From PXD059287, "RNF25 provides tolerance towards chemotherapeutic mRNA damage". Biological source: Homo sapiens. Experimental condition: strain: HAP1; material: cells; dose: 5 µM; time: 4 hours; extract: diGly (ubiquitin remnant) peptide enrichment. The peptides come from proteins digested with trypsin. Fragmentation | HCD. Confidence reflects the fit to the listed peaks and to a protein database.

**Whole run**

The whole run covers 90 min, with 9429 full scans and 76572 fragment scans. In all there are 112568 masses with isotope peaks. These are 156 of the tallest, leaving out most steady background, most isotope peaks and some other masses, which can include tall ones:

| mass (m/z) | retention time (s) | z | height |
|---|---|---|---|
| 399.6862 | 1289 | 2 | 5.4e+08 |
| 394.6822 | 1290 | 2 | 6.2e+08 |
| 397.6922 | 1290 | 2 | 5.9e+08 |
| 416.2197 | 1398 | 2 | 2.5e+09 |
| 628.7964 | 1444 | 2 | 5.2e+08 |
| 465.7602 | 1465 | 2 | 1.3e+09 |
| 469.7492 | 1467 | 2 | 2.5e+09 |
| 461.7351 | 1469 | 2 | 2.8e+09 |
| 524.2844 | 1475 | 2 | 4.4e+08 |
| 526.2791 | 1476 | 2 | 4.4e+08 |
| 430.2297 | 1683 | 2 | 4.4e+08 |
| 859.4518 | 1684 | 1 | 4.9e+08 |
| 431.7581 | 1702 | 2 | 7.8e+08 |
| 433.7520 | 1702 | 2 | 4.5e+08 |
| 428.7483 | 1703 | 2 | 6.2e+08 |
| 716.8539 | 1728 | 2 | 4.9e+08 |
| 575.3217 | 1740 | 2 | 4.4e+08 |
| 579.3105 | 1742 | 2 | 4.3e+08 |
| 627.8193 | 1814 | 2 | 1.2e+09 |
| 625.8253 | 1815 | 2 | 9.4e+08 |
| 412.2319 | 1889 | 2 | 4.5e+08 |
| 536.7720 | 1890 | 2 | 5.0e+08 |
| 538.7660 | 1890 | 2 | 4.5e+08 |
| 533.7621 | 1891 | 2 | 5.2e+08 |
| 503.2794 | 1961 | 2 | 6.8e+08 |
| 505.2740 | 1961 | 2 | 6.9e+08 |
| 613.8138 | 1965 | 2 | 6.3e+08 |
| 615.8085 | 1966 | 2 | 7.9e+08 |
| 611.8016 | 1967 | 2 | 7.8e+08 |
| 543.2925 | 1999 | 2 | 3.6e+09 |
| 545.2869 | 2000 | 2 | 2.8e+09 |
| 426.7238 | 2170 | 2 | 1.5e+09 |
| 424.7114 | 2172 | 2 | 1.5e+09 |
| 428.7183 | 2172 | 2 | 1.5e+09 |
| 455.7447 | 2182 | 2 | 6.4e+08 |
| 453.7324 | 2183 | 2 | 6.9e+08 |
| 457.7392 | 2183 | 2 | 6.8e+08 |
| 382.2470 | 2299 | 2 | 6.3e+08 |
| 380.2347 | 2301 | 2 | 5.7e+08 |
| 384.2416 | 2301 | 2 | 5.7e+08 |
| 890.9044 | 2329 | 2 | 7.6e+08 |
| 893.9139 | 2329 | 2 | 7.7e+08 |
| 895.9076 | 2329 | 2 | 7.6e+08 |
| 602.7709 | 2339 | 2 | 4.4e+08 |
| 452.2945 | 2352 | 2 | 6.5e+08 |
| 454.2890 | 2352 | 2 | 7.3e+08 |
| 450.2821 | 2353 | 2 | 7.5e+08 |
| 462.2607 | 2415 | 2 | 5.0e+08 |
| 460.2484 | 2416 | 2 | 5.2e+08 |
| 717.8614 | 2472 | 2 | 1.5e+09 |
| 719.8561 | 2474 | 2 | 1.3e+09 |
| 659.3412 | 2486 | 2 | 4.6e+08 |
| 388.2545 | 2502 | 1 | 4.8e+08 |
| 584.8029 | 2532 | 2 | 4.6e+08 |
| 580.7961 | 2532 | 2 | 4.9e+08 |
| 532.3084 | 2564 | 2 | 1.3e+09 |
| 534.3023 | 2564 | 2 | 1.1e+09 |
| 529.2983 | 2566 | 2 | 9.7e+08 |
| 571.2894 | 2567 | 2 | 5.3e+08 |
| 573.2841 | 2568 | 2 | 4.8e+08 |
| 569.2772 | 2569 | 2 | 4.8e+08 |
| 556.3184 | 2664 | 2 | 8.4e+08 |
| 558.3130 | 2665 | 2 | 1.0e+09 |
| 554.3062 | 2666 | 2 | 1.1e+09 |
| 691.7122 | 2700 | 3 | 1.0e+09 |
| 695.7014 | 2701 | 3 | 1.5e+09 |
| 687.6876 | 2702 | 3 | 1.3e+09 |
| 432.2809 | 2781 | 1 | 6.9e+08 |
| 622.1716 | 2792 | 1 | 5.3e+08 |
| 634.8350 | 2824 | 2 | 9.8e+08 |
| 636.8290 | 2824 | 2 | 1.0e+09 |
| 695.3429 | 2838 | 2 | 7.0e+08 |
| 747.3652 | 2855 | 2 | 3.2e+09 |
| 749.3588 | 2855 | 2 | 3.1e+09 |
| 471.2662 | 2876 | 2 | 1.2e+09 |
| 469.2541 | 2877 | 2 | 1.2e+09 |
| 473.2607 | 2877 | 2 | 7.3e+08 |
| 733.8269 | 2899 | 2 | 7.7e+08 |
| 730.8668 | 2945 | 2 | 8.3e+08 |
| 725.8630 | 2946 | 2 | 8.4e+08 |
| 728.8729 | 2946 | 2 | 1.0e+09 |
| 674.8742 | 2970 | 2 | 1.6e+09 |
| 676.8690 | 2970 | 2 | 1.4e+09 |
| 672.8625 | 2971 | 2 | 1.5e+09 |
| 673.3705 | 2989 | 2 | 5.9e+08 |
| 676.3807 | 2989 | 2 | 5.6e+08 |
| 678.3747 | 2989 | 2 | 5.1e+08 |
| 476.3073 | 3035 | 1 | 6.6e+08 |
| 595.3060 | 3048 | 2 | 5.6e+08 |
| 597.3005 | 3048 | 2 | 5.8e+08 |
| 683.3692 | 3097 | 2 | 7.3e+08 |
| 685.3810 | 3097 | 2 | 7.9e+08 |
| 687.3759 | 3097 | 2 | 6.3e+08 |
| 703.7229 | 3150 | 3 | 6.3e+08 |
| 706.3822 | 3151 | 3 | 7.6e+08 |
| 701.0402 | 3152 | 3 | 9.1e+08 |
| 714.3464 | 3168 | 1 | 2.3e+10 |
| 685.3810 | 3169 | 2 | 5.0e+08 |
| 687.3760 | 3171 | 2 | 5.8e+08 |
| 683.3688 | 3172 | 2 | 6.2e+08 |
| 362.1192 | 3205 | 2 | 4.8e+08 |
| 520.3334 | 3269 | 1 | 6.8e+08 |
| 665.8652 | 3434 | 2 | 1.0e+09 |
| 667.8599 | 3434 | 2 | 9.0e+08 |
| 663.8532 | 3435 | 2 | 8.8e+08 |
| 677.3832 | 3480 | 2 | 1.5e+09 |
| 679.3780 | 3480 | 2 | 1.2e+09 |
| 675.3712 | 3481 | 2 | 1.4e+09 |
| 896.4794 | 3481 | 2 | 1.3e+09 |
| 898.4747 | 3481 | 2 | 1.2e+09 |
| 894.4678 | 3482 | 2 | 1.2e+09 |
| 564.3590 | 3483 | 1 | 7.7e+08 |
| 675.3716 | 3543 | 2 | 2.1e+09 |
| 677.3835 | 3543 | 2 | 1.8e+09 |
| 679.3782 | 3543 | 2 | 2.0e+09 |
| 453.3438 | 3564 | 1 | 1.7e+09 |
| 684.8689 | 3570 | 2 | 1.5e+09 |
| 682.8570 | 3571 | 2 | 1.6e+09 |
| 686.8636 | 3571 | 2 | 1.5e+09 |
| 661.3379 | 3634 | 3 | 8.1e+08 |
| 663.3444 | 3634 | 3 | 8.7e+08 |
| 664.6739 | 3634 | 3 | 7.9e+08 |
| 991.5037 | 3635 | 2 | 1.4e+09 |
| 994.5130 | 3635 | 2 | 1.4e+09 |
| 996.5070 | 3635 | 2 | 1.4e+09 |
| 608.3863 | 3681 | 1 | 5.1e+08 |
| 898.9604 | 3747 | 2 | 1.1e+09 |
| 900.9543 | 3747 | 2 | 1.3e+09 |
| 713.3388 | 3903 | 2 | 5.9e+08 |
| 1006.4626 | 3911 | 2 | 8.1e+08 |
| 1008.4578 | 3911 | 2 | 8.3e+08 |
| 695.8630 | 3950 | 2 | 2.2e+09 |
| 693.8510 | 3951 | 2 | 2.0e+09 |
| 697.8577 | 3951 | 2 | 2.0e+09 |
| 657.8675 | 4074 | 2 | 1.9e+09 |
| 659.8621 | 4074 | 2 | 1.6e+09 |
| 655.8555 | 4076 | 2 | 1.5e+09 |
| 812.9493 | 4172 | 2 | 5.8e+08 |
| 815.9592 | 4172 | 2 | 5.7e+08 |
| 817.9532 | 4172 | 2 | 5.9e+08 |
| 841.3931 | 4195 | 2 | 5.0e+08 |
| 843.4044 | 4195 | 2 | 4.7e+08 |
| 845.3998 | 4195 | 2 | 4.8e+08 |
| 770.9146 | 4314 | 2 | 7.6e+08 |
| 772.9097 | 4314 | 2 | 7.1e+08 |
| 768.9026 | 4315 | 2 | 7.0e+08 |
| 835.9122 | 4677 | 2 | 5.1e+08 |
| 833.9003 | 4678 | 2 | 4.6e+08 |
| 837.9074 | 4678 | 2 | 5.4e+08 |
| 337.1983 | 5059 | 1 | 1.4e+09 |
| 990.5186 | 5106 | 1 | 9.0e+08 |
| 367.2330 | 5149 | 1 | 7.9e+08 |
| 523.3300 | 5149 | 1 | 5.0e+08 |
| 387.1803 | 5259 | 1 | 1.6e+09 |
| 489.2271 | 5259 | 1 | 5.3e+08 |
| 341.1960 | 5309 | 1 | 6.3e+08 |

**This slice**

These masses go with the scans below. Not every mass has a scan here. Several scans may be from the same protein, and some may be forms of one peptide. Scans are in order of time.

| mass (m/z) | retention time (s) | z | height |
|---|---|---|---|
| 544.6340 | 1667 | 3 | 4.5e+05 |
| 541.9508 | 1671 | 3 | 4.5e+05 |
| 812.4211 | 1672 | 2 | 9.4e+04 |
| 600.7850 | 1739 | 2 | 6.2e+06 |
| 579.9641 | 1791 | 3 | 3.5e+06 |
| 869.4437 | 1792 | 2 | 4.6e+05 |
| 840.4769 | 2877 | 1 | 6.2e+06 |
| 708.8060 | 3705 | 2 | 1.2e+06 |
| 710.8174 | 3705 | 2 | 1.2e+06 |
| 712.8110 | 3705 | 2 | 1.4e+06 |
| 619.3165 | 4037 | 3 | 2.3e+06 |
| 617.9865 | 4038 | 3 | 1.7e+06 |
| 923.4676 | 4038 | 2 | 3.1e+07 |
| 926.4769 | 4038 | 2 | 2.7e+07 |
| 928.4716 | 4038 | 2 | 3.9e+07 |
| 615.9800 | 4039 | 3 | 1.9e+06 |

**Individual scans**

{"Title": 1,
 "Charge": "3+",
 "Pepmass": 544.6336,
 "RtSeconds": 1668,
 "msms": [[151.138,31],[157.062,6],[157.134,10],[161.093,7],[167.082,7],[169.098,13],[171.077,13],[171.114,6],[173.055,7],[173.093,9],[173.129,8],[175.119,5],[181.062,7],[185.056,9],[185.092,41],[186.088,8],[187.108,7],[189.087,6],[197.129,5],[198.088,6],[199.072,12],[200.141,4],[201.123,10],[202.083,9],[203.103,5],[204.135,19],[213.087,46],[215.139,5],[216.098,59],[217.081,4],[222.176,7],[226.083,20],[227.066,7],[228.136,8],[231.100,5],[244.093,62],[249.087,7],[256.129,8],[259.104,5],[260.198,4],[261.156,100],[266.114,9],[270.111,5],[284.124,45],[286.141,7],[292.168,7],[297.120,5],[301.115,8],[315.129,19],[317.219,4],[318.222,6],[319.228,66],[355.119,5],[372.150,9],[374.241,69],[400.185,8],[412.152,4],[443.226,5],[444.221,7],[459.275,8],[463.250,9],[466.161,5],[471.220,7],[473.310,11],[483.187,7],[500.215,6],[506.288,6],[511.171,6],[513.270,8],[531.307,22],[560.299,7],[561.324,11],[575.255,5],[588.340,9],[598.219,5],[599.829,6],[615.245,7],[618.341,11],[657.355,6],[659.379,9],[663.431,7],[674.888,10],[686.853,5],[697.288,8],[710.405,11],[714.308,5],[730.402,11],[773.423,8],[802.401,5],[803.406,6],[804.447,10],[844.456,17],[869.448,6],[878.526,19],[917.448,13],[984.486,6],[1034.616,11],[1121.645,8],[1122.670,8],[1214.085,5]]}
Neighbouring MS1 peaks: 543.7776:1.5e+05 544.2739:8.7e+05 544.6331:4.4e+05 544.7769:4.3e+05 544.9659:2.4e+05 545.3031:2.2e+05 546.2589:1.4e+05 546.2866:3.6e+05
Proposed sequence: DPALNSGVSQK(+4)PDPAK(+4) [99%]
From: DNA topoisomerase 2-alpha (TOP2A, P11388)
Interpreted peaks: y1 (151.138), y2 (222.176), y3 (319.228), y5 (531.307), y6 (663.431), y8 (878.526), y10 (1034.616), y11 (1121.645), y11²⁺ (561.324), y12²⁺ (618.341), y13²⁺ (674.888), y14²⁺ (710.405), y15³⁺ (506.288), b2 (213.087), b3 (284.124), b12²⁺ (599.829), b3-H2O (266.114), a2 (185.092), a3 (256.129), internal-NSG (259.104)

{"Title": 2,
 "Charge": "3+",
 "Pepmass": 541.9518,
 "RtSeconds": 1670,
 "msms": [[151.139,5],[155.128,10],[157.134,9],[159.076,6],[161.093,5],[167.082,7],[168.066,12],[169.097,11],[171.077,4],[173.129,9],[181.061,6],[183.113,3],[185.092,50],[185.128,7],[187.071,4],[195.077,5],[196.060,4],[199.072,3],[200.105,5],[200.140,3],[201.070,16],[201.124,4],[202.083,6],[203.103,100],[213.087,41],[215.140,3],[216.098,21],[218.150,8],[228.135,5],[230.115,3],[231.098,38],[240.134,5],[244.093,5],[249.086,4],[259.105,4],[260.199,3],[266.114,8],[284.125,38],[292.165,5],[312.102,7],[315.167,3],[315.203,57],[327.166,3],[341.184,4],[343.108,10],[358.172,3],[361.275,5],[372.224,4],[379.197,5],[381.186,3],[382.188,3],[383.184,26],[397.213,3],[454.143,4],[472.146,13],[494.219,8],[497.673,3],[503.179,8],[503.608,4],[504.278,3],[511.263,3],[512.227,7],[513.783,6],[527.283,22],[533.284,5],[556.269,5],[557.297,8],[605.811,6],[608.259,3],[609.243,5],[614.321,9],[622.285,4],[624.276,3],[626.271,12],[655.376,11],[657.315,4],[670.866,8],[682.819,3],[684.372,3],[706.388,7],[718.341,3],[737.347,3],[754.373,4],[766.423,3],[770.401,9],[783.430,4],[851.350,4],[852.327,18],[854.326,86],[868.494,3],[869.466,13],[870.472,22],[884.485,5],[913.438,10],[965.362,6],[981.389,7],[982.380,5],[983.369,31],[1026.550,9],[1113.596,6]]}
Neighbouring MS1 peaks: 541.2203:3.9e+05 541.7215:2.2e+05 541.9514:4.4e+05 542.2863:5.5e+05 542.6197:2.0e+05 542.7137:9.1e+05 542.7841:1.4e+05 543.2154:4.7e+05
Relative to scan 1, this peptide measures about 8.05 Da lighter. Shared peaks include that scan's b2 and b3. Shifted by that mass, divided by the ion's charge: scan 1's y6 to 655.376, y8 to 870.472, y10 to 1026.550, y11 to 1113.596, y11²⁺ to 557.297.
Proposed sequence: DPALNSGVSQKPDPAK [99%]
From: DNA topoisomerase 2-alpha (TOP2A, P11388)
Interpreted peaks: y2 (218.150), y3 (315.203), y5 (527.283), y6 (655.376), y7 (783.430), y8 (870.472), y10 (1026.550), y10²⁺ (513.783), y11 (1113.596), y11²⁺ (557.297), y12²⁺ (614.321), y13²⁺ (670.866), y14²⁺ (706.388), y15³⁺ (503.608), b2 (213.087), b3 (284.125), b4 (397.213), b8 (754.373), y2-H2O (200.140), y2-NH3 (201.124), y7-NH3 (766.423), y12-NH3²⁺ (605.811), b2-H2O (195.077), b3-H2O (266.114), b4-H2O (379.197), b5-NH3 (494.219), b8-NH3 (737.347), a2 (185.092), internal-NSG (259.105), internal-LNS (315.167), internal-KPD (341.184), internal-NSGV (358.172)

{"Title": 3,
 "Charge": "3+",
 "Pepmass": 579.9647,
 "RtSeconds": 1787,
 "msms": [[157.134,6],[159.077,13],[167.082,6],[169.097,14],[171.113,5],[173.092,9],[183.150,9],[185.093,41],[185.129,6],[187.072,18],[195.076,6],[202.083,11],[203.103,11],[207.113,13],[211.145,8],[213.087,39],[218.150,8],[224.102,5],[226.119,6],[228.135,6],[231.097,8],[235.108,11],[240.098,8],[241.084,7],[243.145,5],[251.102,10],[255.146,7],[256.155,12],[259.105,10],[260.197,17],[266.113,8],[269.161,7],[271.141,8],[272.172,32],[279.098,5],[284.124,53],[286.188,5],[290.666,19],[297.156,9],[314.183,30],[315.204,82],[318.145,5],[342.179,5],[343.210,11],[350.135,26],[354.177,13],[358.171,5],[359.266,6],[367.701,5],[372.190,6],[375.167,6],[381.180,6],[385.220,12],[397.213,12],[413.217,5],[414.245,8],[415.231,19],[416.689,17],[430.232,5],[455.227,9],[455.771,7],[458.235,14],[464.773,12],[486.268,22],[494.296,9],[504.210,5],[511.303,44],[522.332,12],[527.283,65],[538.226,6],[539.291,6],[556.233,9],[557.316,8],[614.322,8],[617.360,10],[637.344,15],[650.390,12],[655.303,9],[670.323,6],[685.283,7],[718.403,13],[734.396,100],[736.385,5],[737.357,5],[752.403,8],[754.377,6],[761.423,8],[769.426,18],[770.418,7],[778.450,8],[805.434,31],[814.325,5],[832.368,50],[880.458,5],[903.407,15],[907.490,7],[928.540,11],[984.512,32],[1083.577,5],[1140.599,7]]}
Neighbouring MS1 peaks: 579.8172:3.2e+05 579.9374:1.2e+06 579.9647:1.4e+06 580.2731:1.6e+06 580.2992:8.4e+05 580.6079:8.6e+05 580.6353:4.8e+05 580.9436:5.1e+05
Against scan 2, the neutral mass is about 114.04 Da heavier. Shared peaks include that scan's b2, b3, b4, b8, y2, y3 and y5. Moved by the same mass, divided by the ion's charge: scan 2's y6 to 769.426, y8 to 984.512, y10 to 1140.599, y11²⁺ to 614.322.
Proposed sequence: DPALNSGVSQK(gg)PDPAK [99%]
From: DNA topoisomerase 2-alpha (TOP2A, P11388)
Interpreted peaks: y2 (218.150), y3 (315.204), y4 (430.232), y5 (527.283), y6 (769.426), y6²⁺ (385.220), y8 (984.512), y9 (1083.577), y10 (1140.599), y11²⁺ (614.322), b2 (213.087), b3 (284.124), b4 (397.213), b7 (655.303), b8 (754.377), y6-NH3 (752.403), y7-NH3 (880.458), b2-H2O (195.076), b3-H2O (266.113), b8-NH3 (737.357), a2 (185.093), internal-NSG (259.105), internal-NSGV (358.171), internal-LNSG (372.190), internal-PDPA (381.180), internal-K(gg)PD (455.227), internal-SQK(gg) (458.235)

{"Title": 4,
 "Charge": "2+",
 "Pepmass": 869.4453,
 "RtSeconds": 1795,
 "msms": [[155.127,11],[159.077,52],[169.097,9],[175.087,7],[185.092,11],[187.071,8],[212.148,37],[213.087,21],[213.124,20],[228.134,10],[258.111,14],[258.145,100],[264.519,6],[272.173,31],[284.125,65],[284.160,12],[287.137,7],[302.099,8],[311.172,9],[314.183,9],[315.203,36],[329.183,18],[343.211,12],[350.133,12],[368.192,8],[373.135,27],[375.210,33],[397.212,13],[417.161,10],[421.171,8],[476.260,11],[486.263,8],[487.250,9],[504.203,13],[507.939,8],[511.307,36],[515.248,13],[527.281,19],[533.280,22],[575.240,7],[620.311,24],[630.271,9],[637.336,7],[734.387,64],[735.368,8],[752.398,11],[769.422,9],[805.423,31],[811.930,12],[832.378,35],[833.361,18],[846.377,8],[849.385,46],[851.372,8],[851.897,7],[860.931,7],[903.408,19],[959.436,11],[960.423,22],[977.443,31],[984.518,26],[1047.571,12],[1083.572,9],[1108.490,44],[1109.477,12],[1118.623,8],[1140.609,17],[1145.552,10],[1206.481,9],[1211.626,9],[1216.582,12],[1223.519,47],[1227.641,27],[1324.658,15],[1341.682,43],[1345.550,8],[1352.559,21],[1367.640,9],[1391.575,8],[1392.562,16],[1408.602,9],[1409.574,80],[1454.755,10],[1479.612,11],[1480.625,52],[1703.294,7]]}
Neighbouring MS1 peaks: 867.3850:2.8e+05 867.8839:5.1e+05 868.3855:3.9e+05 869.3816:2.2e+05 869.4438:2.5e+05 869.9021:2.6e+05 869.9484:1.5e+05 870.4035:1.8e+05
Same neutral mass as scan 3, in a different charge state and at about the same time. Recurring here: scan 3's b3, b4, y3, y5, y6, y8, y9 and y10.
Proposed sequence: DPALNSGVSQK(gg)PDPAK [99%]
From: DNA topoisomerase 2-alpha (TOP2A, P11388)
Interpreted peaks: y3 (315.203), y5 (527.281), y6 (769.422), y8 (984.518), y9 (1083.572), y10 (1140.609), y11 (1227.641), y12 (1341.682), y13 (1454.755), y15²⁺ (811.930), b2 (213.087), b3 (284.125), b4 (397.212), y6-NH3 (752.398), y9-H2O²⁺ (533.280), y12-NH3 (1324.658), a2 (185.092), p-NH3²⁺ (860.931)

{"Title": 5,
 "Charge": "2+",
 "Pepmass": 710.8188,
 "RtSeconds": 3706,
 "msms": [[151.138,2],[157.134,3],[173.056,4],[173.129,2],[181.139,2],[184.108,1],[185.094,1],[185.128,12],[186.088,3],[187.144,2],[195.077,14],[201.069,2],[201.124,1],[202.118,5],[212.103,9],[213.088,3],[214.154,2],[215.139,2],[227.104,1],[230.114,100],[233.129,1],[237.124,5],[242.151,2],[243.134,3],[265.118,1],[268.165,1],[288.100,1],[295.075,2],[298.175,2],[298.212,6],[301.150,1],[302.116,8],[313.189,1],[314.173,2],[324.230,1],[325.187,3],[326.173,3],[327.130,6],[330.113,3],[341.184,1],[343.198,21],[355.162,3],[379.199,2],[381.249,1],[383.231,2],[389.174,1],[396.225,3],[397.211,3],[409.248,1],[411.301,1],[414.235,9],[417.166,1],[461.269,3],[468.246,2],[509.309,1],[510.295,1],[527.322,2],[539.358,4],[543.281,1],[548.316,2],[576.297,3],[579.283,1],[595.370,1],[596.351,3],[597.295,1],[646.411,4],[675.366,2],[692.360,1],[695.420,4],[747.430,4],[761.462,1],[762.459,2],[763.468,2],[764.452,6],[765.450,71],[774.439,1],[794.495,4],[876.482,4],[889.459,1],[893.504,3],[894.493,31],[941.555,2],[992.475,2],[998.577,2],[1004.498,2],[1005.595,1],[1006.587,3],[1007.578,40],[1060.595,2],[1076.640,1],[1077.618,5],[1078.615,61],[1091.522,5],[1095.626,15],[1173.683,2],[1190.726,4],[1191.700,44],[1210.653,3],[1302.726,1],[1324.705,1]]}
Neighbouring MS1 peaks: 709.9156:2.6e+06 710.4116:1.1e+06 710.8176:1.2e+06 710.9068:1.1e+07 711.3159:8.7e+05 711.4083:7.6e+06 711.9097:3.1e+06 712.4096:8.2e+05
Proposed sequence: TC[+125.0477]SDDVVDYFK[+4.0251] [90%]
From: 28S rRNA (cytosine-C(5))-methyltransferase (NSUN5, Q96P11)
Interpreted peaks: y1 (151.138), y2 (298.212), y3 (461.269), y4 (576.297), y5 (675.366), y6 (774.439), y7 (889.459), y8 (1004.498), y9 (1091.522), b2 (330.113), a2 (302.116)

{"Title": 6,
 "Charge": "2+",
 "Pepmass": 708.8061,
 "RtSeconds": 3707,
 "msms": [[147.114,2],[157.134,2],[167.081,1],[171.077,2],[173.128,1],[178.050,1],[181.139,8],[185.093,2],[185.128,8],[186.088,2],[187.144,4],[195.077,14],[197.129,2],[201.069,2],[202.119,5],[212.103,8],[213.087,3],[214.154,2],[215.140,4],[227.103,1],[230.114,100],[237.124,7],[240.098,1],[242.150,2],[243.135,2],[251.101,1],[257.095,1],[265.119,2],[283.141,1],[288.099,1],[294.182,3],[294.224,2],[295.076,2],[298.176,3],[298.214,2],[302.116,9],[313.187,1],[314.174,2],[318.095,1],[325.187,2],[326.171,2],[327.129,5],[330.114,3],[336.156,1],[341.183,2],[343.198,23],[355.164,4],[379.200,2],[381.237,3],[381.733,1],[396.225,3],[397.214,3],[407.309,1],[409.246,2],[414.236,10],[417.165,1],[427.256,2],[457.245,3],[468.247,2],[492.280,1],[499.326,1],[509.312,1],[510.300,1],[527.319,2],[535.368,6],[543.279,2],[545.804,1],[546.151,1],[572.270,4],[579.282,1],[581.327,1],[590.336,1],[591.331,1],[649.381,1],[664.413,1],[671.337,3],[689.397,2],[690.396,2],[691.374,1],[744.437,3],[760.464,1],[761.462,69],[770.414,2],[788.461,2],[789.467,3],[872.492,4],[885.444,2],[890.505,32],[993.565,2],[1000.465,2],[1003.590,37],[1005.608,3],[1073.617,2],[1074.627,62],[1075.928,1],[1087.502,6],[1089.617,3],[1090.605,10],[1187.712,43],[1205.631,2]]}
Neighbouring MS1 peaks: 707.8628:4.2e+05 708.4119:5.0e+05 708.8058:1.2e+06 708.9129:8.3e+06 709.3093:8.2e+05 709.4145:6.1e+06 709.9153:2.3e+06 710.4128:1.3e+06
Against scan 5, the neutral mass is about 4.03 Da lighter. Recurring here: scan 5's b2. Shifted by that mass: that scan's y1 to 147.114, y2 to 294.182, y3 to 457.245, y4 to 572.270, y5 to 671.337.
Proposed sequence: TC[+125.0477]SDDVVDYFK [90%]
From: 28S rRNA (cytosine-C(5))-methyltransferase (NSUN5, Q96P11)
Interpreted peaks: y1 (147.114), y2 (294.182), y3 (457.245), y4 (572.270), y5 (671.337), y6 (770.414), y7 (885.444), y8 (1000.465), y9 (1087.502), b2 (330.114), a2 (302.116)

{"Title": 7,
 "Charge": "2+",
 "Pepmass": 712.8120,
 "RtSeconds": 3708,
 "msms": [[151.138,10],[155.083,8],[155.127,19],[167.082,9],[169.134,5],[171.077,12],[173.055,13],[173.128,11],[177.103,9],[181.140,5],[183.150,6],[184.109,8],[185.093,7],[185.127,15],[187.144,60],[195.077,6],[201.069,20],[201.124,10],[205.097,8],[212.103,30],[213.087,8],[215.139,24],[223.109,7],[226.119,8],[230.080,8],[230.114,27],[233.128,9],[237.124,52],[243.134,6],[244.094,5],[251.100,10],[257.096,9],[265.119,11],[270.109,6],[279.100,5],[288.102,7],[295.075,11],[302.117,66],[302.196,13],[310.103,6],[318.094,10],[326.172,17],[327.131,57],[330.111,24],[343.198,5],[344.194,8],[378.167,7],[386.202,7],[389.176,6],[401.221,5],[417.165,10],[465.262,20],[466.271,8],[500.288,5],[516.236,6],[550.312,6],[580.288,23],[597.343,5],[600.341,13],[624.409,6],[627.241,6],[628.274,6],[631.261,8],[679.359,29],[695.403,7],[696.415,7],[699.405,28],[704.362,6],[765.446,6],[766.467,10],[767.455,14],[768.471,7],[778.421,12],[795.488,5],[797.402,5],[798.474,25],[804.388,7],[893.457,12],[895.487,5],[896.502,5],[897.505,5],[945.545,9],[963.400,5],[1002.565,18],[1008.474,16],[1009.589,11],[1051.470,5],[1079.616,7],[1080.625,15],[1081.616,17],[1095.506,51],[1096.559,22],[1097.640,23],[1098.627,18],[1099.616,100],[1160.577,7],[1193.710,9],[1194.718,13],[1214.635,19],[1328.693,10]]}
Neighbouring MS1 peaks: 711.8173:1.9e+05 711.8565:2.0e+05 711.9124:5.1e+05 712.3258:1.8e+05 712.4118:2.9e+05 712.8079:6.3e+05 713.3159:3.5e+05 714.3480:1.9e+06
Relative to scan 6, the neutral mass is about 8.01 Da heavier. The peaks in common include scan 6's b2. Moved by the same mass: that scan's y1 to 155.127, y2 to 302.196, y3 to 465.262, y4 to 580.288, y5 to 679.359.
Proposed sequence: TC[+125.0477]SDDVVDYFK[+8.0142] [90%]
From: 28S rRNA (cytosine-C(5))-methyltransferase (NSUN5, Q96P11)
Interpreted peaks: y1 (155.127), y2 (302.196), y3 (465.262), y4 (580.288), y5 (679.359), y6 (778.421), y7 (893.457), y8 (1008.474), y9 (1095.506), b2 (330.111), a2 (302.117), internal-SDD (318.094), internal-VDY (378.167), internal-SDDV (417.165)

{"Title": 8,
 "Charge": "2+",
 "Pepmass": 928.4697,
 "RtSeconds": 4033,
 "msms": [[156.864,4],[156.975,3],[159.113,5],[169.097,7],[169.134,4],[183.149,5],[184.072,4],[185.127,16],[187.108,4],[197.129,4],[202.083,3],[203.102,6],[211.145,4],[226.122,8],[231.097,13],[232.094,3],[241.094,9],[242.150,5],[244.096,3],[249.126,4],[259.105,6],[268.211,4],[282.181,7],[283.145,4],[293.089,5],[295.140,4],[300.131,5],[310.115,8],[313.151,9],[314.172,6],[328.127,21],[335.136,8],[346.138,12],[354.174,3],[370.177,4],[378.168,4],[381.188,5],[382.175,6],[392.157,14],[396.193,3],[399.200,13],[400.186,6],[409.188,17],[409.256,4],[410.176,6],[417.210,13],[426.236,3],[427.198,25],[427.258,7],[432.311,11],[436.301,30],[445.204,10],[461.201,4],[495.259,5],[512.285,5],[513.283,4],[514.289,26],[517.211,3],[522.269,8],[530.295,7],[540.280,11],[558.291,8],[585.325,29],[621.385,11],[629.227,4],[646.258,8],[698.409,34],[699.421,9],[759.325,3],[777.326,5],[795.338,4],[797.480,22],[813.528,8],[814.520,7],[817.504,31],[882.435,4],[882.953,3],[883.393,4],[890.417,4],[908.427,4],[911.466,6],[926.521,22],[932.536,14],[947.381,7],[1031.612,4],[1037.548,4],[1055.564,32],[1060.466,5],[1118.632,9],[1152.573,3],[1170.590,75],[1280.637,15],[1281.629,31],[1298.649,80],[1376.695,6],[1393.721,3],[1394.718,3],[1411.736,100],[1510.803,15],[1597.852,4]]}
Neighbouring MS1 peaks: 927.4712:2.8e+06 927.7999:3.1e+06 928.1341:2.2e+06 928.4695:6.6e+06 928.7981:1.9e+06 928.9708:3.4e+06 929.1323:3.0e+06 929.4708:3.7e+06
Proposed sequence: GGSGSVLQDEEVLASLER(+10) [99%]
From: Ubiquitin-associated protein 1 (UBAP1, Q9NZ09)
Interpreted peaks: y1 (185.127), y2 (314.172), y3 (427.258), y4 (514.289), y5 (585.325), y6 (698.409), y7 (797.480), y8 (926.521), y9 (1055.564), y10 (1170.590), y11 (1298.649), y12 (1411.736), y13 (1510.803), b3 (202.083), b4 (259.105), b5 (346.138), b6 (445.204), b7 (558.291), y9-H2O (1037.548), y10-H2O (1152.573), y11-H2O (1280.637), y11-NH3 (1281.629), y12-H2O (1393.721), y12-NH3 (1394.718), b3-H2O (184.072), b4-H2O (241.094), b5-H2O (328.127), b6-H2O (427.198), b7-H2O (540.280), a6 (417.210), a7 (530.295), internal-SV-CO (159.113), internal-SV-H2O (169.097), internal-SV (187.108), internal-SGS (232.094), internal-LQ (242.150)

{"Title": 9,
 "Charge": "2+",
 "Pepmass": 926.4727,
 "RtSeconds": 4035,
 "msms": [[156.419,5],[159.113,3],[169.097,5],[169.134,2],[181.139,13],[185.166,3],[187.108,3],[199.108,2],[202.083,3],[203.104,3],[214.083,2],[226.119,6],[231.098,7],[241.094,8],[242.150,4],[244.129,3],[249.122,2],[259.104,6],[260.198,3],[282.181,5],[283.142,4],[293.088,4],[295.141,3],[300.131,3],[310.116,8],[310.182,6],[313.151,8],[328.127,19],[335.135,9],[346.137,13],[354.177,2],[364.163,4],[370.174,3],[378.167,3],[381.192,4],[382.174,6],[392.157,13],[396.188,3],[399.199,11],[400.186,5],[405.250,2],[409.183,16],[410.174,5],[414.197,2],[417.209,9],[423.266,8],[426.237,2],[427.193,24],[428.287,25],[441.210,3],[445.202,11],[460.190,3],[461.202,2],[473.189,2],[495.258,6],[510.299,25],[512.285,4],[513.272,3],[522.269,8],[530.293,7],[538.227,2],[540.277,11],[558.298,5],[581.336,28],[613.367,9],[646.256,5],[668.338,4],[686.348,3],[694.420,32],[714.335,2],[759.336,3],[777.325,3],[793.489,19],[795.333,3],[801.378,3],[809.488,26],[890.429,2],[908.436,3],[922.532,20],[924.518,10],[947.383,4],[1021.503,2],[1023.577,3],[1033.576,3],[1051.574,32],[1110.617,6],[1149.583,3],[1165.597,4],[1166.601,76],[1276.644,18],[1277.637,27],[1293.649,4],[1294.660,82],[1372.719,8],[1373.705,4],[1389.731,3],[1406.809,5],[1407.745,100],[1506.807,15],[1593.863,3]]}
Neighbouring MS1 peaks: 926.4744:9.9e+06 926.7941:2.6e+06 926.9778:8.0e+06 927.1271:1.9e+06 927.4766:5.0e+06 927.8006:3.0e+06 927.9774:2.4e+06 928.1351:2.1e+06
Relative to scan 8, this peptide measures about 3.99 Da lighter. Shared peaks include scan 8's b3, b4, b5 and b6. Shifted by that mass: scan 8's y1 to 181.139, y2 to 310.182, y3 to 423.266, y4 to 510.299, y5 to 581.336.
Proposed sequence: GGSGSVLQDEEVLASLER(+6) [99%]
From: Ubiquitin-associated protein 1 (UBAP1, Q9NZ09)
Interpreted peaks: y1 (181.139), y2 (310.182), y3 (423.266), y4 (510.299), y5 (581.336), y6 (694.420), y7 (793.489), y8 (922.532), y9 (1051.574), y10 (1166.601), y11 (1294.660), y12 (1407.745), y13 (1506.807), b3 (202.083), b4 (259.104), b5 (346.137), b6 (445.202), b8 (686.348), b9 (801.378), y10-NH3 (1149.583), y11-H2O (1276.644), y11-NH3 (1277.637), y12-H2O (1389.731), b4-H2O (241.094), b5-H2O (328.127), b6-H2O (427.193), b7-H2O (540.277), b8-H2O (668.338), a6 (417.209), internal-SV-CO (159.113), internal-SV-H2O (169.097), internal-SV (187.108), internal-GSV-H2O (226.119), internal-LQ (242.150), internal-GSV (244.129), internal-DEEV (473.189)

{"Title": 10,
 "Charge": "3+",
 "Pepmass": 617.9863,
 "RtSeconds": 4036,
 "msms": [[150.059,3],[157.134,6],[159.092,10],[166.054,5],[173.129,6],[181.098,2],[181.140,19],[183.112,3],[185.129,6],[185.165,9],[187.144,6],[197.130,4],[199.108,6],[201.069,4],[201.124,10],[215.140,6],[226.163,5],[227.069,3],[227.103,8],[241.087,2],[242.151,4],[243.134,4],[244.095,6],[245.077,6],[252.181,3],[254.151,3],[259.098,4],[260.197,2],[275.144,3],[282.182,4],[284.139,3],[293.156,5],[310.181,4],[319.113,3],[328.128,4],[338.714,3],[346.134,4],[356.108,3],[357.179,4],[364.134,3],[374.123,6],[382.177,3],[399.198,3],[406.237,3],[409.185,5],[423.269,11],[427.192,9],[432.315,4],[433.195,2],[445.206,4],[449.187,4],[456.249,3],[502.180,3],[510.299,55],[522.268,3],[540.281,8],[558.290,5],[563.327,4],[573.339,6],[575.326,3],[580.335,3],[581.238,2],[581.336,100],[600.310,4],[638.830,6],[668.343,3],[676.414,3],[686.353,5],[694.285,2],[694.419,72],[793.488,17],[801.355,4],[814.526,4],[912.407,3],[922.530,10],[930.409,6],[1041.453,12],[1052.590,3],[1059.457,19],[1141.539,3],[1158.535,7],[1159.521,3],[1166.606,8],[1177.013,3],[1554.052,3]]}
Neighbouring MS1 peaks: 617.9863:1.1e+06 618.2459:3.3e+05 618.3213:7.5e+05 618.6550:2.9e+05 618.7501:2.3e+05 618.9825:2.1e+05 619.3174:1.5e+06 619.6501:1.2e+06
Same neutral mass as scan 9, at another charge and at about the same time. Shared peaks include that scan's y2, y3, y4, y5, y6, y7, y8 and y10.
Proposed sequence: GGSGSVLQDEEVLASLER(+6) [99%]
From: Ubiquitin-associated protein 1 (UBAP1, Q9NZ09)
Interpreted peaks: y1 (181.140), y2 (310.181), y3 (423.269), y4 (510.299), y5 (581.336), y6 (694.419), y7 (793.488), y8 (922.530), y10 (1166.606), b5 (346.134), b6 (445.206), b7 (558.290), b8 (686.353), b10 (930.409), b11 (1059.457), b12 (1158.535), y2-NH3 (293.156), y3-NH3 (406.237), y5-H2O (563.327), y6-H2O (676.414), y6-H2O²⁺ (338.714), y11-H2O²⁺ (638.830), b5-H2O (328.128), b6-H2O (427.192), b7-H2O (540.281), b8-H2O (668.343), b10-H2O (912.407), b11-H2O (1041.453), internal-LA-CO (157.134), internal-SL-CO (173.129), internal-SL-H2O (183.112), internal-LA (185.129), internal-SL (201.124), internal-LE-CO (215.140), internal-DE-H2O (227.069), internal-LQ (242.151), internal-LE (243.134), internal-QD (244.095), internal-DE (245.077), internal-DEE-H2O (356.108), internal-LQD (357.179), internal-DEE (374.123), internal-VLQD (456.249), internal-QDEE (502.180)

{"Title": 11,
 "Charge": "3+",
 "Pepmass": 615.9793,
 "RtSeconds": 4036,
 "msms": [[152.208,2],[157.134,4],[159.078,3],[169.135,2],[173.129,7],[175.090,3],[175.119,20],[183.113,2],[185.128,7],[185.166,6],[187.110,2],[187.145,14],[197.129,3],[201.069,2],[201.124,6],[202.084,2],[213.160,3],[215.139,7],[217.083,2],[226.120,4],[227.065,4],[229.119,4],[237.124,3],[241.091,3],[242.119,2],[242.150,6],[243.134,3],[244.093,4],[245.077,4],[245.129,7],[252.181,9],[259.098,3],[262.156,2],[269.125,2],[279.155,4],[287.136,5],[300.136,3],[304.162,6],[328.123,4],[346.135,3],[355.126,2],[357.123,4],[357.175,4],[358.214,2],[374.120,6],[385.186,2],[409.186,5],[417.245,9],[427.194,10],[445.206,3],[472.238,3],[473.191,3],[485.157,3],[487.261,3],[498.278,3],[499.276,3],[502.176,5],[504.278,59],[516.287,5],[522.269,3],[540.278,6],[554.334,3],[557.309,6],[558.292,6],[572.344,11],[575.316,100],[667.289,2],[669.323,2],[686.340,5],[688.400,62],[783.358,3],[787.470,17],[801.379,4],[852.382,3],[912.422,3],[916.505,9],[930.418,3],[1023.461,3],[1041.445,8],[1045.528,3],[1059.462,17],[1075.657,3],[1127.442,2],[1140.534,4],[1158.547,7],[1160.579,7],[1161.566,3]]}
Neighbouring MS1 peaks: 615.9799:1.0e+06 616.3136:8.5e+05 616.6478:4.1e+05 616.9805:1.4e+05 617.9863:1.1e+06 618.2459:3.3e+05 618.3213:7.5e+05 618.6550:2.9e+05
Compared with scan 9, this peptide measures about 6.01 Da lighter. The peaks in common include that scan's b3, b5, b6, b8 and b9. Moved by the same mass: that scan's y1 to 175.119, y2 to 304.162, y3 to 417.245, y4 to 504.278, y5 to 575.316.
Proposed sequence: GGSGSVLQDEEVLASLER [99%]
From: Ubiquitin-associated protein 1 (UBAP1, Q9NZ09)
Interpreted peaks: y1 (175.119), y2 (304.162), y3 (417.245), y4 (504.278), y5 (575.316), y6 (688.400), y7 (787.470), y8 (916.505), y10 (1160.579), b3 (202.084), b5 (346.135), b6 (445.206), b7 (558.292), b8 (686.340), b9 (801.379), b10 (930.418), b11 (1059.462), y2-NH3 (287.136), y5-H2O (557.309), y5-H2O²⁺ (279.155), b4-H2O (241.091), b5-H2O (328.123), b6-H2O (427.194), b7-H2O (540.278), b8-NH3 (669.323), b9-H2O (783.358), b11-H2O (1041.445), b12-H2O (1140.534), internal-LA-CO (157.134), internal-AS (159.078), internal-SL-CO (173.129), internal-SL-H2O (183.113), internal-LA (185.128), internal-VL-CO (185.166), internal-SV (187.110), internal-SL (201.124), internal-VL (213.160), internal-LE-CO (215.139), internal-DE-CO (217.083), internal-DE-H2O (227.065), internal-EV (229.119), internal-LQ (242.150), internal-LE (243.134), internal-QD (244.093), internal-DE (245.077), internal-LQD (357.175), internal-DEE (374.120), internal-DEEV (473.191), internal-QDEE (502.176)

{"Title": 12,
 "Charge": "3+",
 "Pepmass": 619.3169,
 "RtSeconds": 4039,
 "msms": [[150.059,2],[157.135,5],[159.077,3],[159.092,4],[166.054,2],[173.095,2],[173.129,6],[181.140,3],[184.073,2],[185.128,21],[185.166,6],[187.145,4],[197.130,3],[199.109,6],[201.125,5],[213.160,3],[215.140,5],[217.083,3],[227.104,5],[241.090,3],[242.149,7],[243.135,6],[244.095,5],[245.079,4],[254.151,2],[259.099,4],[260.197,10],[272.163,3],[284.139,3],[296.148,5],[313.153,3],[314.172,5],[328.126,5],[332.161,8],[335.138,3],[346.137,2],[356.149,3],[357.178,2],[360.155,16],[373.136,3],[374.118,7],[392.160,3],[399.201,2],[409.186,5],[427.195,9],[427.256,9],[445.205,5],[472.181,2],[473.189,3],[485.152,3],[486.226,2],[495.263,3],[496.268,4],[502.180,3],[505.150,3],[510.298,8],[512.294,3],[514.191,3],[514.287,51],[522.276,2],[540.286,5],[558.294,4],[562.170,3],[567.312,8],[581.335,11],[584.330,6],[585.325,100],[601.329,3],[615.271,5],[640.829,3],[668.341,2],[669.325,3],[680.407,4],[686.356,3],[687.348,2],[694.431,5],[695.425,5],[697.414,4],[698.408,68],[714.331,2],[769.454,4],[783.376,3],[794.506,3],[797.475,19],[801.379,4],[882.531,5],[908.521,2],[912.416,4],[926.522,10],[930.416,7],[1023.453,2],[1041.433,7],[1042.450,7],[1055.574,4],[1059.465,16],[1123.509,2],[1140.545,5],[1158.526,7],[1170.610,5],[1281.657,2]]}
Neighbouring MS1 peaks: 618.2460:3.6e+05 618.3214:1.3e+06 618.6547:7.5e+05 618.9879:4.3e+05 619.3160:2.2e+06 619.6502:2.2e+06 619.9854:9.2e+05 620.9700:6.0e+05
The same neutral mass as scan 8, in a different charge state and at about the same time. The peaks in common include that scan's y3, y4, y5, y6, y7, y8, y9 and y10.
Proposed sequence: GGSGSVLQDEEVLASLER(+10) [99%]
From: Ubiquitin-associated protein 1 (UBAP1, Q9NZ09)
Interpreted peaks: y1 (185.128), y2 (314.172), y3 (427.256), y4 (514.287), y5 (585.325), y6 (698.408), y7 (797.475), y8 (926.522), y9 (1055.574), y10 (1170.610), b5 (346.137), b6 (445.205), b7 (558.294), b8 (686.356), b9 (801.379), b10 (930.416), b11 (1059.465), b12 (1158.526), y5-H2O (567.312), y6-H2O (680.407), y8-H2O (908.521), y11-H2O²⁺ (640.829), b3-H2O (184.073), b4-H2O (241.090), b5-H2O (328.126), b6-H2O (427.195), b7-H2O (540.286), b8-H2O (668.341), b8-NH3 (669.325), b9-H2O (783.376), b10-H2O (912.416), b11-NH3 (1042.450), internal-AS (159.077), internal-SL-CO (173.129), internal-VL-CO (185.166), internal-SL (201.125), internal-VL (213.160), internal-LE-CO (215.140), internal-DE-CO (217.083), internal-LQ (242.149), internal-LE (243.135), internal-QD (244.095), internal-DE (245.079), internal-LAS-H2O (254.151), internal-LAS (272.163), internal-LQD (357.178), internal-QDE (373.136), internal-DEE (374.118), internal-DEEV (473.189), internal-QDEE (502.180)

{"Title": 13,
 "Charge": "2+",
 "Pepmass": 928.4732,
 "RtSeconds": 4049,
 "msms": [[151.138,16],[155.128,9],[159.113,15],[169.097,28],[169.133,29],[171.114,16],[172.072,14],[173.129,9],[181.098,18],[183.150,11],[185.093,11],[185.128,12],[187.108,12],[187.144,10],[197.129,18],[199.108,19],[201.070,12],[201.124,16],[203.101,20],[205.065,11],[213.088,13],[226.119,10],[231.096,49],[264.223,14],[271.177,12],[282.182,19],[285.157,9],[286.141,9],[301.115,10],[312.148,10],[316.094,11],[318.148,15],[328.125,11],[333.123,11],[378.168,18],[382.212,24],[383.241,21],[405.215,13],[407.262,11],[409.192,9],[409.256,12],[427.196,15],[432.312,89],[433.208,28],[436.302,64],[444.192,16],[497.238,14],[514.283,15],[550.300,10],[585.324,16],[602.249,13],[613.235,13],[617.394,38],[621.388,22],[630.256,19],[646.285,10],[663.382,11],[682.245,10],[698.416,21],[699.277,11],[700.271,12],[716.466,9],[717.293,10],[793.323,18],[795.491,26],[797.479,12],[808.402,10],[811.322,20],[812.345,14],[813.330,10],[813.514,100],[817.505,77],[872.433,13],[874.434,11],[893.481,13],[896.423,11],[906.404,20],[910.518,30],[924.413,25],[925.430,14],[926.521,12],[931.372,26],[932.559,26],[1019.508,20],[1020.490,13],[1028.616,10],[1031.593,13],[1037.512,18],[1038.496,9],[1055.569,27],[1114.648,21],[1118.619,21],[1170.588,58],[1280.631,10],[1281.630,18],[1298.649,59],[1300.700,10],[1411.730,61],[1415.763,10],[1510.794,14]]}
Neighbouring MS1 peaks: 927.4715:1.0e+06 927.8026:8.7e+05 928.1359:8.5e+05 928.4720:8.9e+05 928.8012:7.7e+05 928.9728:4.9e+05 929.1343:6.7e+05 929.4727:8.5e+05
Same neutral mass as scan 12, in a different charge state and at about the same time. Shared peaks include scan 12's y1, y4, y5, y6, y7, y8, y9 and y10.
Proposed sequence: GGSGSVLQDEEVLASLER(+10) [99%]
From: Ubiquitin-associated protein 1 (UBAP1, Q9NZ09)
Interpreted peaks: y1 (185.128), y4 (514.283), y5 (585.324), y6 (698.416), y7 (797.479), y8 (926.521), y9 (1055.569), y10 (1170.588), y11 (1298.649), y12 (1411.730), y13 (1510.794), y11-H2O (1280.631), y11-NH3 (1281.630), b5-H2O (328.125), b6-H2O (427.196)

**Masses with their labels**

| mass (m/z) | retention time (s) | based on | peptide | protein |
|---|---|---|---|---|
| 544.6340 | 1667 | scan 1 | DPALNSGVSQK(+4)PDPAK(+4) | TOP2A |
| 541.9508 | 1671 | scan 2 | DPALNSGVSQKPDPAK | TOP2A |
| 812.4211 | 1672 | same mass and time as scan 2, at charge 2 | DPALNSGVSQKPDPAK | TOP2A |
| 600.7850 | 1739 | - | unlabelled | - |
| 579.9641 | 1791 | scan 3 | DPALNSGVSQK(gg)PDPAK | TOP2A |
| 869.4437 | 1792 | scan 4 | DPALNSGVSQK(gg)PDPAK | TOP2A |
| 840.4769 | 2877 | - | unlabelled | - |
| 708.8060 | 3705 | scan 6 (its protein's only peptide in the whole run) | TC[+125.0477]SDDVVDYFK | NSUN5 (rests on one peptide) |
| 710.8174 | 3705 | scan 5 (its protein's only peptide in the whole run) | TC[+125.0477]SDDVVDYFK[+4.0251] | NSUN5 (rests on one peptide) |
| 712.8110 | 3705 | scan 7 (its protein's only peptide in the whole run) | TC[+125.0477]SDDVVDYFK[+8.0142] | NSUN5 (rests on one peptide) |
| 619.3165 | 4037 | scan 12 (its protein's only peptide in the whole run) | GGSGSVLQDEEVLASLER(+10) | UBAP1 (rests on one peptide) |
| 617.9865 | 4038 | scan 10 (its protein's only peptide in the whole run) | GGSGSVLQDEEVLASLER(+6) | UBAP1 (rests on one peptide) |
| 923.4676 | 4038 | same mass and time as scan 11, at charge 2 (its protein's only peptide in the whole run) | GGSGSVLQDEEVLASLER | UBAP1 (rests on one peptide) |
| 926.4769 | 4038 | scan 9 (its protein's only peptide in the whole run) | GGSGSVLQDEEVLASLER(+6) | UBAP1 (rests on one peptide) |
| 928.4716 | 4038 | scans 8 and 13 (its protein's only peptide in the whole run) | GGSGSVLQDEEVLASLER(+10) | UBAP1 (rests on one peptide) |
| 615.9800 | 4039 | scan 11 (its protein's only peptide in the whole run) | GGSGSVLQDEEVLASLER | UBAP1 (rests on one peptide) |